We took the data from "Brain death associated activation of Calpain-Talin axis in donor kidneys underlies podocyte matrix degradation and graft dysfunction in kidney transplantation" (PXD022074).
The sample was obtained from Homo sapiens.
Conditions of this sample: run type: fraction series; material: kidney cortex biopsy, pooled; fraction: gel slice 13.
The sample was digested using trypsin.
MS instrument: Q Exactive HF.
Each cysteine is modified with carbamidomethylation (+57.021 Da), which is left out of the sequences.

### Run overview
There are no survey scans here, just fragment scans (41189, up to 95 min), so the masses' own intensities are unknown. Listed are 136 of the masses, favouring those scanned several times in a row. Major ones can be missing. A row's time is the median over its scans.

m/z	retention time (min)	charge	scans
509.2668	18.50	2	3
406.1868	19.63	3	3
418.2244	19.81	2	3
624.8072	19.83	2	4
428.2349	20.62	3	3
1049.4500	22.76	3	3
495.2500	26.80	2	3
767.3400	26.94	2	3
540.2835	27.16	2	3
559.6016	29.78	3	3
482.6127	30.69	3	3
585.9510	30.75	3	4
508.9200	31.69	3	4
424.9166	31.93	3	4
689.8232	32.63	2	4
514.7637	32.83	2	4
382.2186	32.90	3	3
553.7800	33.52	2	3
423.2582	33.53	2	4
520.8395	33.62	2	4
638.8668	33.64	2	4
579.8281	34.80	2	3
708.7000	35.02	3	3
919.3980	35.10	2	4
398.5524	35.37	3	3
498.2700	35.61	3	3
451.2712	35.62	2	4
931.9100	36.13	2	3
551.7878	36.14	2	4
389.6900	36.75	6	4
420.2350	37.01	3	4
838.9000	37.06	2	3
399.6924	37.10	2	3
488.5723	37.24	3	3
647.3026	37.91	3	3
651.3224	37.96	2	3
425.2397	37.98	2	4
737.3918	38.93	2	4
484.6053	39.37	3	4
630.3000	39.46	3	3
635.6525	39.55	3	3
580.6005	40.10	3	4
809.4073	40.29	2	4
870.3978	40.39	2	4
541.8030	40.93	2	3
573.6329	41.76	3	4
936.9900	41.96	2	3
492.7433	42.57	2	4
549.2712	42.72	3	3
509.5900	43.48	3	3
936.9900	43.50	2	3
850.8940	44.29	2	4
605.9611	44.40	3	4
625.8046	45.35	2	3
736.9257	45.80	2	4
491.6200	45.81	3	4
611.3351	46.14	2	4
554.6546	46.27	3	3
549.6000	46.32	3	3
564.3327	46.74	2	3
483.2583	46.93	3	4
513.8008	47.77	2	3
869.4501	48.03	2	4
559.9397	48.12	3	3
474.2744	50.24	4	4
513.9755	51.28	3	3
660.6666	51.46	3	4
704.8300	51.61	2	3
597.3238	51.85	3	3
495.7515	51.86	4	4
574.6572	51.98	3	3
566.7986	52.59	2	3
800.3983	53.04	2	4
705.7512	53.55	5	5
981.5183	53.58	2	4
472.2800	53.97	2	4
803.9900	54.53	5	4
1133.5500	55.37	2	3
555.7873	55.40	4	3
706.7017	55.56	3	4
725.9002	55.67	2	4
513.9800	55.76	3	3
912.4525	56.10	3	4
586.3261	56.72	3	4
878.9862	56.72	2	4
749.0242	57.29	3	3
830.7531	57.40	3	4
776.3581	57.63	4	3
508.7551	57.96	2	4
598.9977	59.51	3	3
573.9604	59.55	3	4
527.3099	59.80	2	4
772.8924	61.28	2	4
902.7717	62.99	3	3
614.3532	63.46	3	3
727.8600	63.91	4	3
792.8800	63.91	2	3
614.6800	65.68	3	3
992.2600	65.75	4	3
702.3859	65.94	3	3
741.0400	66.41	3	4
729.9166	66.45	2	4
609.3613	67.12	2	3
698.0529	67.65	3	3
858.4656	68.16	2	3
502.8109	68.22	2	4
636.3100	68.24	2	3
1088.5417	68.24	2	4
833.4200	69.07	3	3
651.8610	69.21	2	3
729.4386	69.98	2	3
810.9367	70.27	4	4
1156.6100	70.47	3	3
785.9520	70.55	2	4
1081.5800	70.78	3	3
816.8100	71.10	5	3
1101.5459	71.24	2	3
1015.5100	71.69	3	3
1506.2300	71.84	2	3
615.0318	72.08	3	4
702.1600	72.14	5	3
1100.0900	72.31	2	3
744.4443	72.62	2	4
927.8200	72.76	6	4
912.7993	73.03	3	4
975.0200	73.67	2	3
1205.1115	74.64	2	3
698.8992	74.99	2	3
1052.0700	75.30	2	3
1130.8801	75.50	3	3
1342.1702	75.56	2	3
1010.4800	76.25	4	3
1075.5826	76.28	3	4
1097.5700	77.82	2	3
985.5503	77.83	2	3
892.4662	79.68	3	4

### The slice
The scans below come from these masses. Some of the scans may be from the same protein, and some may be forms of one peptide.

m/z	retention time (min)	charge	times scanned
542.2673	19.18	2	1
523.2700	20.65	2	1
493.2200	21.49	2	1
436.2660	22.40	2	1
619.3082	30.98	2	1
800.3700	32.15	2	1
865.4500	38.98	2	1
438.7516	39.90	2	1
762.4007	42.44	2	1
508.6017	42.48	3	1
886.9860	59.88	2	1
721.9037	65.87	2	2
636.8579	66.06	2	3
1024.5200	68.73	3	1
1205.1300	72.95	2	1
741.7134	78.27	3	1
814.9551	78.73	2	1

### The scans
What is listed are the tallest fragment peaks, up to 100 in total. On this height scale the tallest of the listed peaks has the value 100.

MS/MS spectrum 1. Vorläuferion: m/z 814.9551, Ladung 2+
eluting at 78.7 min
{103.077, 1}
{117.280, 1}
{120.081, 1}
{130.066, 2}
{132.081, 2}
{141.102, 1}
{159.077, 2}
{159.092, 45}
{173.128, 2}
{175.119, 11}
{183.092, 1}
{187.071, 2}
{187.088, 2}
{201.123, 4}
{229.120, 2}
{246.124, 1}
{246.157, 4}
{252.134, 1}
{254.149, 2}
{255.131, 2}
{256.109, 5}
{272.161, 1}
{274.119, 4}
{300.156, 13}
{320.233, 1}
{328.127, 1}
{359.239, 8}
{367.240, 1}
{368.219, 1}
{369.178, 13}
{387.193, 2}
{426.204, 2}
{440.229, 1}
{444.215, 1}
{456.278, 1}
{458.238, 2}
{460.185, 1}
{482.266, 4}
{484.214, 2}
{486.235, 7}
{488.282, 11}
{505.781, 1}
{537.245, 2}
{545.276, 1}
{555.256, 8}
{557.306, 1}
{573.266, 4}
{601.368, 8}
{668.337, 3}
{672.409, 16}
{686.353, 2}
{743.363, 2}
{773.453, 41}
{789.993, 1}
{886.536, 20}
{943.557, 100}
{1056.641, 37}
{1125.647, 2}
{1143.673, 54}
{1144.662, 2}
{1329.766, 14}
Fragment ions: 175.119 -> y(1) +R | 246.157 -> y(2) +A | 359.239 -> y(3) +L | 488.282 -> y(4) +E | 601.368 -> y(5) +I | 672.409 -> y(6) +A | 773.453 -> y(7) +T | 886.536 -> y(8) +I | 943.557 -> y(9) +G | 1056.641 -> y(10) +L | 1143.673 -> y(11) +S | 187.071 -> b(2) +AD | 300.156 -> b(3) +I | 486.235 -> b(4) +W | 573.266 -> b(5) +S | 686.353 -> b(6) +L | 555.256 -> b(5)-H2O | 668.337 -> b(6)-H2O | 159.077 -> a(2) | 272.161 -> a(3) | 458.238 -> a(4) | 173.128 -> internal SL-CO | 201.123 -> internal SL | 229.120 -> internal DI | 246.124 -> internal WS-CO | 256.109 -> internal WS-H2O | 274.119 -> internal WS | 159.092 -> immonium W
Match: ADIWSLGITAIELAR 0.99
From: Serine/threonine-protein kinase 24 (STK24, Q9Y6E0)

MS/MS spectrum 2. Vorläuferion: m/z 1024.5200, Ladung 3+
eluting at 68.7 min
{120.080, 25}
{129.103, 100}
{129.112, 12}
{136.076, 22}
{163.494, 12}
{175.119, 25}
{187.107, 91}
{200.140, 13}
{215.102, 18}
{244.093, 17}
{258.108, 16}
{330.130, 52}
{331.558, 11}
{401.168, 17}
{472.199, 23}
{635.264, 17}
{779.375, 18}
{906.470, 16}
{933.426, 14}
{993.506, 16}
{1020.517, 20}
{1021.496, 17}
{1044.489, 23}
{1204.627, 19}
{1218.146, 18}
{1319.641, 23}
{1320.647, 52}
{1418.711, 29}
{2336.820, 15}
Fragment ions: 175.119 -> y(1) +R | 906.470 -> y(7) | 1020.517 -> y(8) +N | 1204.627 -> y(10) +AL | 1319.641 -> y(11) +D | 1418.711 -> y(12) +V | 215.102 -> b(2) +DV | 330.130 -> b(3) +D | 401.168 -> b(4) +A | 472.199 -> b(5) +A | 635.264 -> b(6) +Y | 187.107 -> a(2) | 200.140 -> internal AK | 258.108 -> internal DAA | 120.080 -> immonium F | 129.112 -> immonium R | 136.076 -> immonium Y | 1320.647 -> y(11)+i
Match: DVDAAYMSKVELEAKVDALNDEINFLR via the M+3 peak 0.85
From: Keratin, type II cytoskeletal 7 (KRT7, P08729) (or a close relative)

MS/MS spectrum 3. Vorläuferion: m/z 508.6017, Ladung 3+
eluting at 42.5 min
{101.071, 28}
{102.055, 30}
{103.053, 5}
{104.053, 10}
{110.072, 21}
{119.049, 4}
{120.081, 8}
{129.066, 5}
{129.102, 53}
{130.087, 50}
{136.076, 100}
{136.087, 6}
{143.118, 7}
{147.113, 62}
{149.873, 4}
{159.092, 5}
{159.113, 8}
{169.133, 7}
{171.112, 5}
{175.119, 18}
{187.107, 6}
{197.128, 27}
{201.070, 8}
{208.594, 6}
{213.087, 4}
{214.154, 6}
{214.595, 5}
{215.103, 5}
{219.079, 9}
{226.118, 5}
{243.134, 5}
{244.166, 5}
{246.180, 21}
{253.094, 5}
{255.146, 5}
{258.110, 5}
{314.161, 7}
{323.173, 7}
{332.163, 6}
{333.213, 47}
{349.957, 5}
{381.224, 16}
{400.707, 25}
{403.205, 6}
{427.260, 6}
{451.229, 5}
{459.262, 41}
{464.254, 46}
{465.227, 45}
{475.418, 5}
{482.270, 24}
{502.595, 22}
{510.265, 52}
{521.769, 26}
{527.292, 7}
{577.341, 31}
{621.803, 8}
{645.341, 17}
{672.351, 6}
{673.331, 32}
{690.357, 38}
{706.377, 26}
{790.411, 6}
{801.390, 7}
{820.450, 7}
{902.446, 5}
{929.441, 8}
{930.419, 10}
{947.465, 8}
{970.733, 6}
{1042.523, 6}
Fragment ions: 147.113 -> y(1) +K | 246.180 -> y(2) +V | 333.213 -> y(3) +S | 464.254 -> y(4) +M | 577.341 -> y(5) +L | 706.377 -> y(6) +E | 527.292 -> b(4) | 690.357 -> b(5) +Y | 947.465 -> b(7) +QE | 129.102 -> y(1)-H2O | 130.087 -> y(1)-NH3 | 381.224 -> b(3)-NH3 | 510.265 -> b(4)-NH3 | 255.146 -> b(4)-H2O²⁺ | 672.351 -> b(5)-H2O | 673.331 -> b(5)-NH3 | 801.390 -> b(6)-NH3 | 400.707 -> b(6)-H2O²⁺ | 929.441 -> b(7)-H2O | 930.419 -> b(7)-NH3 | 465.227 -> b(7)-H2O²⁺ | 1042.523 -> b(8)-H2O | 521.769 -> b(8)-H2O²⁺ | 101.071 -> a(1) | 214.154 -> a(2) | 502.595 -> parent-H2O³⁺ | 159.113 -> internal SV-CO | 187.107 -> internal SV | 201.070 -> internal MS-H2O | 219.079 -> internal MS | 243.134 -> internal EL | 258.110 -> internal QE | 332.163 -> internal LMS | 102.055 -> immonium E | 104.053 -> immonium M | 136.076 -> immonium Y
Match: QLREYQELMSVK 0.99
From: Keratin, type II cytoskeletal 7 (KRT7, P08729) (or a close relative)

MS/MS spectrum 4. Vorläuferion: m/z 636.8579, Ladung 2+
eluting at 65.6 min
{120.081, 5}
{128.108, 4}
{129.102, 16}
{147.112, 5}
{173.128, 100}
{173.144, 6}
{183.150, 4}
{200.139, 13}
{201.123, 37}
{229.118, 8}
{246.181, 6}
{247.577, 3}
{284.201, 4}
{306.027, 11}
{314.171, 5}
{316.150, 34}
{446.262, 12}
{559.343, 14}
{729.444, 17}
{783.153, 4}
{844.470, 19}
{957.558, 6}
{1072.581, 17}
Fragment ions: 147.112 -> y(1) +K | 246.181 -> y(2) +V | 446.262 -> y(4) +AE | 559.343 -> y(5) +I | 729.444 -> y(7) +GI | 844.470 -> y(8) +D | 957.558 -> y(9) +L | 1072.581 -> y(10) +D | 201.123 -> b(2) +SL | 316.150 -> b(3) +D | 129.102 -> y(1)-H2O | 173.128 -> a(2) | 229.118 -> internal LD | 314.171 -> internal IAE
Match: SLDLDGIIAEVK 0.99
From: Keratin, type II cytoskeletal 7 (KRT7, P08729) (or a close relative)

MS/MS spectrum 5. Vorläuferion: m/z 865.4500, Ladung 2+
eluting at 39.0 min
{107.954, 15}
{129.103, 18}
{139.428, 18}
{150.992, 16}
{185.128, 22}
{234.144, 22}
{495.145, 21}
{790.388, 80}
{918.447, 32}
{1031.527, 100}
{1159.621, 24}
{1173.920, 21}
Fragment ions: 790.388 -> y(7) | 918.447 -> y(8) +Q | 1031.527 -> y(9) +L | 1159.621 -> y(10) +K | 185.128 -> b(2) +AL
Match: ALEQEKLQGVECGLR 0.90
From: Death-associated protein kinase 3 (DAPK3, O43293)

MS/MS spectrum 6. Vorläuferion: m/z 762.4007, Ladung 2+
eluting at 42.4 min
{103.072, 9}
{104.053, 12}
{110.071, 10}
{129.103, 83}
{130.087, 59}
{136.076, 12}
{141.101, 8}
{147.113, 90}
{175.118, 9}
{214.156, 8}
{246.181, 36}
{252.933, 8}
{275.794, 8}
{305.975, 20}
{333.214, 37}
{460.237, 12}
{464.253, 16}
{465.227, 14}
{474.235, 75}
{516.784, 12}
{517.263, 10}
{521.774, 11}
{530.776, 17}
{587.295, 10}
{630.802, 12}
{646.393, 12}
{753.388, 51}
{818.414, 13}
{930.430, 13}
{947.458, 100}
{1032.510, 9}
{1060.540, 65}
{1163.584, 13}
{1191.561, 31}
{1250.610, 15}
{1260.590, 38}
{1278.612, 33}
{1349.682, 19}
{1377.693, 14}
Same neutral mass as scan 3, at another charge and at about the same time. Shared peaks include scan 3's b(7), y(1), y(2), y(3) and y(4).
Fragment ions: 147.113 -> y(1) +K | 246.181 -> y(2) +V | 333.214 -> y(3) +S | 464.253 -> y(4) +M | 818.414 -> b(6) | 947.458 -> b(7) +E | 474.235 -> b(7)²⁺ | 1060.540 -> b(8) +L | 530.776 -> b(8)²⁺ | 1278.612 -> b(10) +MS | 1377.693 -> b(11) +V | 129.103 -> y(1)-H2O | 130.087 -> y(1)-NH3 | 930.430 -> b(7)-NH3 | 465.227 -> b(7)-H2O²⁺ | 521.774 -> b(8)-H2O²⁺ | 587.295 -> b(9)-H2O²⁺ | 630.802 -> b(10)-H2O²⁺ | 214.156 -> a(2) | 1250.610 -> a(10) | 1349.682 -> a(11) | 753.388 -> parent-H2O²⁺ | 104.053 -> immonium M | 136.076 -> immonium Y
Match: QLREYQELMSVK 0.99
From: Keratin, type II cytoskeletal 7 (KRT7, P08729) (or a close relative)

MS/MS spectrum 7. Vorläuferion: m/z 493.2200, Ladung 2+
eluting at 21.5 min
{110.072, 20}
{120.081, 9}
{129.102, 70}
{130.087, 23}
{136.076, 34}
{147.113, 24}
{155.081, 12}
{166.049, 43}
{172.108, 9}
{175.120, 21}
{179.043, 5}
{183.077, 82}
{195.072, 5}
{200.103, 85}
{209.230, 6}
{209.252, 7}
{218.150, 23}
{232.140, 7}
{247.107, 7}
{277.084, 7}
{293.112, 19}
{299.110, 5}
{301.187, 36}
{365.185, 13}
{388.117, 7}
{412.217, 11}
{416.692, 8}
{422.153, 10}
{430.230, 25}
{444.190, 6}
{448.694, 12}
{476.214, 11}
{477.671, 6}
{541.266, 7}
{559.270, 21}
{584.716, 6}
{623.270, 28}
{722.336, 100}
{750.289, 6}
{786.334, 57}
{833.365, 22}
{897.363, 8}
Fragment ions: 147.113 -> y(1) +K | 218.150 -> y(2) +A | 365.185 -> y(3) +M[Oxidation] | 623.270 -> y(5) +EE | 786.334 -> y(6) +Y | 200.103 -> b(2) +AQ | 129.102 -> y(1)-H2O | 130.087 -> y(1)-NH3 | 301.187 -> y(3)-CH4SO | 430.230 -> y(4)-CH4SO | 476.214 -> y(4)-H2O | 559.270 -> y(5)-CH4SO | 722.336 -> y(6)-CH4SO | 897.363 -> y(7)-NH3 | 448.694 -> y(7)-H2O²⁺ | 183.077 -> b(2)-NH3 | 172.108 -> a(2) | 277.084 -> internal EM[Oxidation] | 293.112 -> internal YE | 422.153 -> internal YEE | 136.076 -> immonium Y
Match: AQYEEM[Oxidation]AK 0.99
From: Keratin, type II cytoskeletal 7 (KRT7, P08729) (or a close relative)

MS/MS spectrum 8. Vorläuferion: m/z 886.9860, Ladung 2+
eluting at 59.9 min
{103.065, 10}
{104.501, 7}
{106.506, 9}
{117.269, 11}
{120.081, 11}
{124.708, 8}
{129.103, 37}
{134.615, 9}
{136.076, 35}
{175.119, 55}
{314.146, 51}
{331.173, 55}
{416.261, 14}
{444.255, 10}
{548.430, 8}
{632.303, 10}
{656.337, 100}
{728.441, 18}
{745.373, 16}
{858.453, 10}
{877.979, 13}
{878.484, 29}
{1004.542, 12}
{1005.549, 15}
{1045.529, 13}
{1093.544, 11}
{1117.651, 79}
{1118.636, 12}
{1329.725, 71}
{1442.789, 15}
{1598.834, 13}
Fragment ions: 175.119 -> y(1) +R | 416.261 -> y(4) +AGL | 728.441 -> y(7) +AQI | 1004.542 -> y(9) +FE | 1117.651 -> y(10) +I | 1329.725 -> y(12) +PD | 1442.789 -> y(13) +L | 331.173 -> b(3) +SSR | 444.255 -> b(4) +L | 656.337 -> b(6) +PD | 1045.529 -> b(9) +IFE | 1598.834 -> b(15) | 314.146 -> b(3)-NH3 | 877.979 -> parent-H2O²⁺ | 878.484 -> parent-NH3²⁺ | 120.081 -> immonium F
Match: SSRLPDIFEAQIAGLR 0.90
From: Keratin, type II cytoskeletal 7 (KRT7, P08729) (or a close relative)

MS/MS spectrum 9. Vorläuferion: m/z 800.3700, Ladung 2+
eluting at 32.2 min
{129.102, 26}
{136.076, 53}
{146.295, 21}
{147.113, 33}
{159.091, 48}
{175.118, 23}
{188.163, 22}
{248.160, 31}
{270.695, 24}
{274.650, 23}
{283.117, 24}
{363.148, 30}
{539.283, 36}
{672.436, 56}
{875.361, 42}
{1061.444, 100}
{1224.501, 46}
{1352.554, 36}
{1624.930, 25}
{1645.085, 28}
Fragment ions: 147.113 -> y(1) +K | 248.160 -> y(2) +T | 539.283 -> y(4) +YQ | 875.361 -> b(8) | 1061.444 -> b(9) +W | 1224.501 -> b(10) +Y | 1352.554 -> b(11) +Q | 129.102 -> y(1)-H2O | 136.076 -> immonium Y | 159.091 -> immonium W
Match: CSRAEAEAWYQTK 0.90
From: Keratin, type II cytoskeletal 7 (KRT7, P08729) (or a close relative)

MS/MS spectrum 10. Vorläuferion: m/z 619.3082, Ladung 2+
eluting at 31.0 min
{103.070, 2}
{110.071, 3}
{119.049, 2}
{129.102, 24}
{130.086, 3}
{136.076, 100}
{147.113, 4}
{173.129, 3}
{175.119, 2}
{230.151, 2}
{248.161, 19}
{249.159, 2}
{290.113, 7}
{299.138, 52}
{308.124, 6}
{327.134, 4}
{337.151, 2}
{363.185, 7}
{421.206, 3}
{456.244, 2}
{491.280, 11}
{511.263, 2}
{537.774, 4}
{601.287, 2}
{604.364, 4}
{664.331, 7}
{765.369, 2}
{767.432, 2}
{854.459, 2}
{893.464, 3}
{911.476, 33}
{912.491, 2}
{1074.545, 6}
Fragment ions: 147.113 -> y(1) +K | 248.161 -> y(2) +T | 363.185 -> y(3) +D | 491.280 -> y(4) +K | 604.364 -> y(5) +L | 767.432 -> y(6) +Y | 854.459 -> y(7) +S | 911.476 -> y(8) +G | 456.244 -> y(8)²⁺ | 1074.545 -> y(9) +Y | 537.774 -> y(9)²⁺ | 327.134 -> b(2) +YY | 129.102 -> y(1)-H2O | 130.086 -> y(1)-NH3 | 230.151 -> y(2)-H2O | 893.464 -> y(8)-H2O | 299.138 -> a(2) | 290.113 -> internal YGS-H2O | 308.124 -> internal YGS | 421.206 -> internal GSYL | 136.076 -> immonium Y
Match: YYGSYLKDTK 0.99
From: Serine/threonine-protein kinase 24 (STK24, Q9Y6E0)

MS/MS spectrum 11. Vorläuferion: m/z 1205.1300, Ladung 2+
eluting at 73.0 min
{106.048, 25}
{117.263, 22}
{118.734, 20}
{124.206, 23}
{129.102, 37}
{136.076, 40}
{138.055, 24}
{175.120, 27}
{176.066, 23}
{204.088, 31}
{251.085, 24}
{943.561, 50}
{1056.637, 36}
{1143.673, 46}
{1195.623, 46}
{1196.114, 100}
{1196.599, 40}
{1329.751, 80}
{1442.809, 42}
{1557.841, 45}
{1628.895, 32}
Fragment ions: 175.120 -> y(1) +R | 943.561 -> y(9) | 1056.637 -> y(10) +L | 1143.673 -> y(11) +S | 1329.751 -> y(12) +W | 1442.809 -> y(13) +I | 1557.841 -> y(14) +D | 1628.895 -> y(15) +A | 1195.623 -> parent-H2O²⁺ | 1196.114 -> parent-NH3²⁺ | 136.076 -> immonium Y
Match: QSAYDSKADIWSLGITAIELAR via the M+1 peak 0.90
From: Serine/threonine-protein kinase 24 (STK24, Q9Y6E0)

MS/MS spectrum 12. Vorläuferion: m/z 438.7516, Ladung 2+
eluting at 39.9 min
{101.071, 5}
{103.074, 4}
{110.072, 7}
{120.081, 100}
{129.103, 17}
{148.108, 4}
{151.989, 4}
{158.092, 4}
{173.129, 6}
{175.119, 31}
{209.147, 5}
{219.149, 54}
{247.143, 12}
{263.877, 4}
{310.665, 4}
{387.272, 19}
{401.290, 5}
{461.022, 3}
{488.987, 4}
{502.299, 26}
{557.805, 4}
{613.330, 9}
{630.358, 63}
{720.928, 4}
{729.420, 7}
Fragment ions: 175.119 -> y(1) +R | 387.272 -> y(3) +LV | 502.299 -> y(4) +D | 630.358 -> y(5) +Q | 729.420 -> y(6) +V | 247.143 -> b(2) +FV | 158.092 -> y(1)-NH3 | 613.330 -> y(5)-NH3 | 219.149 -> a(2) | 101.071 -> immonium Q | 120.081 -> immonium F
Match: FVQDLVR 0.99
From: Death-associated protein kinase 3 (DAPK3, O43293)

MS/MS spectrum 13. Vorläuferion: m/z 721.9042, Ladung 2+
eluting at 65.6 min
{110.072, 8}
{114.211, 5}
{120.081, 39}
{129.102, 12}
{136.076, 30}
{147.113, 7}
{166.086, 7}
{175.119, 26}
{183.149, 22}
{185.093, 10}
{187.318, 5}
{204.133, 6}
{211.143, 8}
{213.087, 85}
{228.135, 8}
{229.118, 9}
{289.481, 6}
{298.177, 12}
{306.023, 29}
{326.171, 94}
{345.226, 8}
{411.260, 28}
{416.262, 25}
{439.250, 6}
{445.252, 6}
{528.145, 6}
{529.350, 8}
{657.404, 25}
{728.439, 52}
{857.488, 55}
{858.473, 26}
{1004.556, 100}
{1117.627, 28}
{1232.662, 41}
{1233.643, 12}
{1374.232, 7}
Compared with scan 8, this peptide measures about 330.16 Da lighter. Recurring here: that scan's y(1), y(4), y(7), y(9) and y(10). Moved by the same mass: that scan's b(6) to 326.171 (b(3) here).
Fragment ions: 175.119 -> y(1) +R | 345.226 -> y(3) +GL | 416.262 -> y(4) +A | 529.350 -> y(5) +I | 657.404 -> y(6) +Q | 728.439 -> y(7) +A | 857.488 -> y(8) +E | 1004.556 -> y(9) +F | 1117.627 -> y(10) +I | 1232.662 -> y(11) +D | 211.143 -> b(2) +LP | 326.171 -> b(3) +D | 439.250 -> b(4) +I | 183.149 -> a(2) | 298.177 -> a(3) | 411.260 -> a(4) | 185.093 -> internal PD-CO | 213.087 -> internal PD | 229.118 -> internal DI | 120.081 -> immonium F
Match: LPDIFEAQIAGLR 0.99
From: Keratin, type II cytoskeletal 7 (KRT7, P08729) (or a close relative)

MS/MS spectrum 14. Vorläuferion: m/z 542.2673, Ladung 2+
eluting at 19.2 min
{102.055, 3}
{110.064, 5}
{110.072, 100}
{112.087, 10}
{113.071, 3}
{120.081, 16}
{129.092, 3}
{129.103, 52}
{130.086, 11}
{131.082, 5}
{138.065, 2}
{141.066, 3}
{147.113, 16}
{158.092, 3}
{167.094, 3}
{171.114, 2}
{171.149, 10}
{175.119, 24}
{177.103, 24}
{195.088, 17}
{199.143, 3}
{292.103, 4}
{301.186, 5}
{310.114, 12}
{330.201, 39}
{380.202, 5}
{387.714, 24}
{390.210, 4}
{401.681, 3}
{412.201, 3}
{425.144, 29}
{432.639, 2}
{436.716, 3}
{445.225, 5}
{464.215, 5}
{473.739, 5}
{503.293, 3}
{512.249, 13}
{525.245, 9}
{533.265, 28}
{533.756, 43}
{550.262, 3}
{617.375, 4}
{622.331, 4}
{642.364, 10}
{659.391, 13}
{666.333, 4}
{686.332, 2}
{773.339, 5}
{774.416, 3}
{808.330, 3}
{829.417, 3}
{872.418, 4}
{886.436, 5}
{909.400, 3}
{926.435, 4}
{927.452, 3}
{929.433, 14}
Fragment ions: 175.119 -> y(1) +R | 390.210 -> y(3) +NT | 659.391 -> y(5) +LR | 330.201 -> y(5)²⁺ | 774.416 -> y(6) +D | 387.714 -> y(6)²⁺ | 445.225 -> y(7)²⁺ +D | 473.739 -> y(8)²⁺ +G | 195.088 -> b(2) +HG | 310.114 -> b(3) +D | 425.144 -> b(4) +D | 909.400 -> b(8) | 158.092 -> y(1)-NH3 | 642.364 -> y(5)-NH3 | 872.418 -> y(7)-NH3 | 436.716 -> y(7)-NH3²⁺ | 929.433 -> y(8)-NH3 | 292.103 -> b(3)-H2O | 167.094 -> a(2) | 533.265 -> parent-H2O²⁺ | 533.756 -> parent-NH3²⁺ | 110.072 -> immonium H | 112.087 -> immonium R-NH3
Match: HGDDLRNTR 0.99
From: Keratin, type II cytoskeletal 7 (KRT7, P08729) (or a close relative)

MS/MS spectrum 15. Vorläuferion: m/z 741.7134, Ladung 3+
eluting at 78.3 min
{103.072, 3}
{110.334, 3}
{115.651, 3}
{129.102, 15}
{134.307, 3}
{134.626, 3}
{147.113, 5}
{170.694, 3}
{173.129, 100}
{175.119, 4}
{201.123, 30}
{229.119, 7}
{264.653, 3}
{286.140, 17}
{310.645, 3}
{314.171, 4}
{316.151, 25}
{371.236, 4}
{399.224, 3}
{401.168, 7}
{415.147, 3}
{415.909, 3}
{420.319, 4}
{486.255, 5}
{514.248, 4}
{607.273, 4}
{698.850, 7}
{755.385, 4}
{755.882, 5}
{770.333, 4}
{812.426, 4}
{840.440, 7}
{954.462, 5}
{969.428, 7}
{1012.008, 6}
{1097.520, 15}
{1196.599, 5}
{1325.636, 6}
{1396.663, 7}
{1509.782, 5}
Compared with scan 4, the neutral mass is about 950.42 Da heavier. Shared peaks include that scan's b(2), b(3) and y(1). Shifted by that mass: that scan's y(2) to 1196.599 (y(10) here), y(4) to 1396.663 (y(12) here), y(5) to 1509.782 (y(13) here).
Fragment ions: 147.113 -> y(1) +K | 607.273 -> y(5) | 770.333 -> y(6) +Y | 969.428 -> y(8) +AQ | 1097.520 -> y(9) +K | 1196.599 -> y(10) +V | 1325.636 -> y(11) +E | 1396.663 -> y(12) +A | 698.850 -> y(12)²⁺ | 1509.782 -> y(13) +I | 755.385 -> y(13)²⁺ | 840.440 -> y(15)²⁺ +GI | 1012.008 -> y(18)²⁺ +DLD | 201.123 -> b(2) +SL | 316.151 -> b(3) +D | 129.102 -> y(1)-H2O | 173.129 -> a(2) | 229.119 -> internal LD | 286.140 -> internal LDG | 314.171 -> internal IAE | 399.224 -> internal LDGI | 401.168 -> internal DLDG | 755.882 -> y(13)²⁺+i
Match: SLDLDGIIAEVKAQYEEMAK 0.99
From: Keratin, type II cytoskeletal 7 (KRT7, P08729) (or a close relative)

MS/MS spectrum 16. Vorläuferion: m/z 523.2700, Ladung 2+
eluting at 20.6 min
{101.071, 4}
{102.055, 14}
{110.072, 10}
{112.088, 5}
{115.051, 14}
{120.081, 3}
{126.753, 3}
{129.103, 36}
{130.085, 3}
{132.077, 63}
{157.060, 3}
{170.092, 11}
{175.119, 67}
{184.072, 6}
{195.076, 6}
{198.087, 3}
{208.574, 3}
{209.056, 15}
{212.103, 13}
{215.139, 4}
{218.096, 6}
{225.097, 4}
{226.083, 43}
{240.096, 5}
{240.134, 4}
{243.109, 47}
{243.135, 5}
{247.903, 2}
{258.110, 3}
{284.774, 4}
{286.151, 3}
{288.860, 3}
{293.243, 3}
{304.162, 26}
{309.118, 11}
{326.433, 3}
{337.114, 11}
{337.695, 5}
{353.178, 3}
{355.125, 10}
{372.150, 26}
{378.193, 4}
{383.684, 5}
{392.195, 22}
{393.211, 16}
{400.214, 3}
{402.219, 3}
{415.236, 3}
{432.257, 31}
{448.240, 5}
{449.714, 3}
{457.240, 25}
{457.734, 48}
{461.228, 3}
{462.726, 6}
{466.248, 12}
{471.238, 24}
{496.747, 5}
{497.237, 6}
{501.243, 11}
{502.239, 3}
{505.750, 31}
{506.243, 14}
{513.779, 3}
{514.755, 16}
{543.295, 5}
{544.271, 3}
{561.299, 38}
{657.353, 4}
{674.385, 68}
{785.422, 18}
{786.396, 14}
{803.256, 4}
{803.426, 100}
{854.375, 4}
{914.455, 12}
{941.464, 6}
Fragment ions: 175.119 -> y(1) +R | 304.162 -> y(2) +E | 432.257 -> y(3) +K | 561.299 -> y(4) +E | 674.385 -> y(5) +L | 337.695 -> y(5)²⁺ | 803.426 -> y(6) +E | 402.219 -> y(6)²⁺ | 466.248 -> y(7)²⁺ +Q | 243.109 -> b(2) +NQ | 372.150 -> b(3) +E | 286.151 -> y(2)-H2O | 543.295 -> y(4)-H2O | 544.271 -> y(4)-NH3 | 657.353 -> y(5)-NH3 | 785.422 -> y(6)-H2O | 786.396 -> y(6)-NH3 | 393.211 -> y(6)-H2O²⁺ | 914.455 -> y(7)-NH3 | 457.240 -> y(7)-H2O²⁺ | 457.734 -> y(7)-NH3²⁺ | 225.097 -> b(2)-H2O | 226.083 -> b(2)-NH3 | 355.125 -> b(3)-NH3 | 514.755 -> parent-NH3²⁺ | 215.139 -> internal EL-CO | 240.096 -> internal QE-H2O | 243.135 -> internal EL | 258.110 -> internal QE | 101.071 -> immonium Q | 102.055 -> immonium E | 112.088 -> immonium R-NH3
Match: NQELEKER 0.99
From: STAM-binding protein (STAMBP, O95630)

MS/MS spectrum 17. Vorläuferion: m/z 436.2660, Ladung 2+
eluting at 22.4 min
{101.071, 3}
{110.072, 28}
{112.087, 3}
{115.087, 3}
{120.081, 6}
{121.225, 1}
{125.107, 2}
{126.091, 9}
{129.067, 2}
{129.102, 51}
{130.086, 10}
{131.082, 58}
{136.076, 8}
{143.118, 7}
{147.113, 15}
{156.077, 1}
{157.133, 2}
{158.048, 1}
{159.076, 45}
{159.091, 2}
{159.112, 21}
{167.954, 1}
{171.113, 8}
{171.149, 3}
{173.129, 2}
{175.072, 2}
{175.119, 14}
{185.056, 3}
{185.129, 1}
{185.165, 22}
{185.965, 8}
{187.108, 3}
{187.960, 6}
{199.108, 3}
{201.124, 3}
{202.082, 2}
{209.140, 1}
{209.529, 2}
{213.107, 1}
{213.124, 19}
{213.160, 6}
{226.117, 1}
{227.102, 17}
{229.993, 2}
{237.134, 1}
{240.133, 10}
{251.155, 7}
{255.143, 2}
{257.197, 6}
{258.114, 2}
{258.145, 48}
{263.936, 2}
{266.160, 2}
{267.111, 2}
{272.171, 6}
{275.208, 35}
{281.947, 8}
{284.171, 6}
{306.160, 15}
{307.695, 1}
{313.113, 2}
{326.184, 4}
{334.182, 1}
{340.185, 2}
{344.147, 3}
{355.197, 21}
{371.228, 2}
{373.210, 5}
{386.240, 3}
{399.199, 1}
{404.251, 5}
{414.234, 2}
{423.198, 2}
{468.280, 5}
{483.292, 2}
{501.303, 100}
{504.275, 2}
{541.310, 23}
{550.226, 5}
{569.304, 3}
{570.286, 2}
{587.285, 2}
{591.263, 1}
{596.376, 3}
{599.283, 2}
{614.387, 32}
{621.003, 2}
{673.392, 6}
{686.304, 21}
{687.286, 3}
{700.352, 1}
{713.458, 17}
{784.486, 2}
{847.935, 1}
Fragment ions: 147.113 -> y(1) +K | 275.208 -> y(2) +K | 404.251 -> y(3) +E | 501.303 -> y(4) +P | 251.155 -> y(4)²⁺ | 614.387 -> y(5) +I | 307.695 -> y(5)²⁺ | 713.458 -> y(6) +V | 784.486 -> y(7) +A | 159.076 -> b(2) +SA | 258.145 -> b(3) +V | 371.228 -> b(4) +I | 468.280 -> b(5) +P | 129.102 -> y(1)-H2O | 130.086 -> y(1)-NH3 | 257.197 -> y(2)-H2O | 386.240 -> y(3)-H2O | 483.292 -> y(4)-H2O | 596.376 -> y(5)-H2O | 240.133 -> b(3)-H2O | 131.082 -> a(2) | 143.118 -> internal AV-CO | 171.113 -> internal AV | 185.165 -> internal VI-CO | 199.108 -> internal PE-CO | 213.160 -> internal VI | 227.102 -> internal PE | 340.185 -> internal IPE | 355.197 -> internal PEK
Match: SAVIPEKK 0.99
From: STAM-binding protein (STAMBP, O95630)

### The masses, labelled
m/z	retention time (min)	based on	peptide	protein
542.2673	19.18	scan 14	HGDDLRNTR	KRT7 (or a close relative)
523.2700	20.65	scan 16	NQELEKER	STAMBP
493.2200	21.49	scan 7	AQYEEM[Oxidation]AK	KRT7 (or a close relative)
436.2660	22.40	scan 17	SAVIPEKK	STAMBP
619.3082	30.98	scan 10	YYGSYLKDTK	STK24
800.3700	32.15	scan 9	CSRAEAEAWYQTK	KRT7 (or a close relative)
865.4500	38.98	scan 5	ALEQEKLQGVECGLR	DAPK3
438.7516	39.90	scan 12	FVQDLVR	DAPK3
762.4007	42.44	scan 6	QLREYQELMSVK	KRT7 (or a close relative)
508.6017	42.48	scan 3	QLREYQELMSVK	KRT7 (or a close relative)
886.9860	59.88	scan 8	SSRLPDIFEAQIAGLR	KRT7 (or a close relative)
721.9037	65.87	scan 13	LPDIFEAQIAGLR	KRT7 (or a close relative)
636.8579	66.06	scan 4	SLDLDGIIAEVK	KRT7 (or a close relative)
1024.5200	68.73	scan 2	DVDAAYMSKVELEAKVDALNDEINFLR via the M+3 peak	KRT7 (or a close relative)
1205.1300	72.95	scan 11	QSAYDSKADIWSLGITAIELAR via the M+1 peak	STK24
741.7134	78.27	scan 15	SLDLDGIIAEVKAQYEEMAK	KRT7 (or a close relative)
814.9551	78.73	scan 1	ADIWSLGITAIELAR	STK24

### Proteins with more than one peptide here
- Scans 1, 10 and 11: 3 peptides of Serine/threonine-protein kinase 24 (STK24, Q9Y6E0). These scans cover residues 97-106 and 205-226 of its 443 residues.
- Scans 2, 3, 4, 6, 7, 8, 9, 13, 14 and 15: 9 peptides of Keratin, type II cytoskeletal 7 (KRT7, P08729). These scans cover residues 134-149, 200-226, 254-286, 297-305 and 371-382 of its 469 residues.
- Scans 5 and 12: 2 peptides of Death-associated protein kinase 3 (DAPK3, O43293). These scans cover residues 433-454 of its 454 residues.
- Scans 16 and 17: 2 peptides of STAM-binding protein (STAMBP, O95630). These scans cover residues 82-89 and 171-178 of its 424 residues.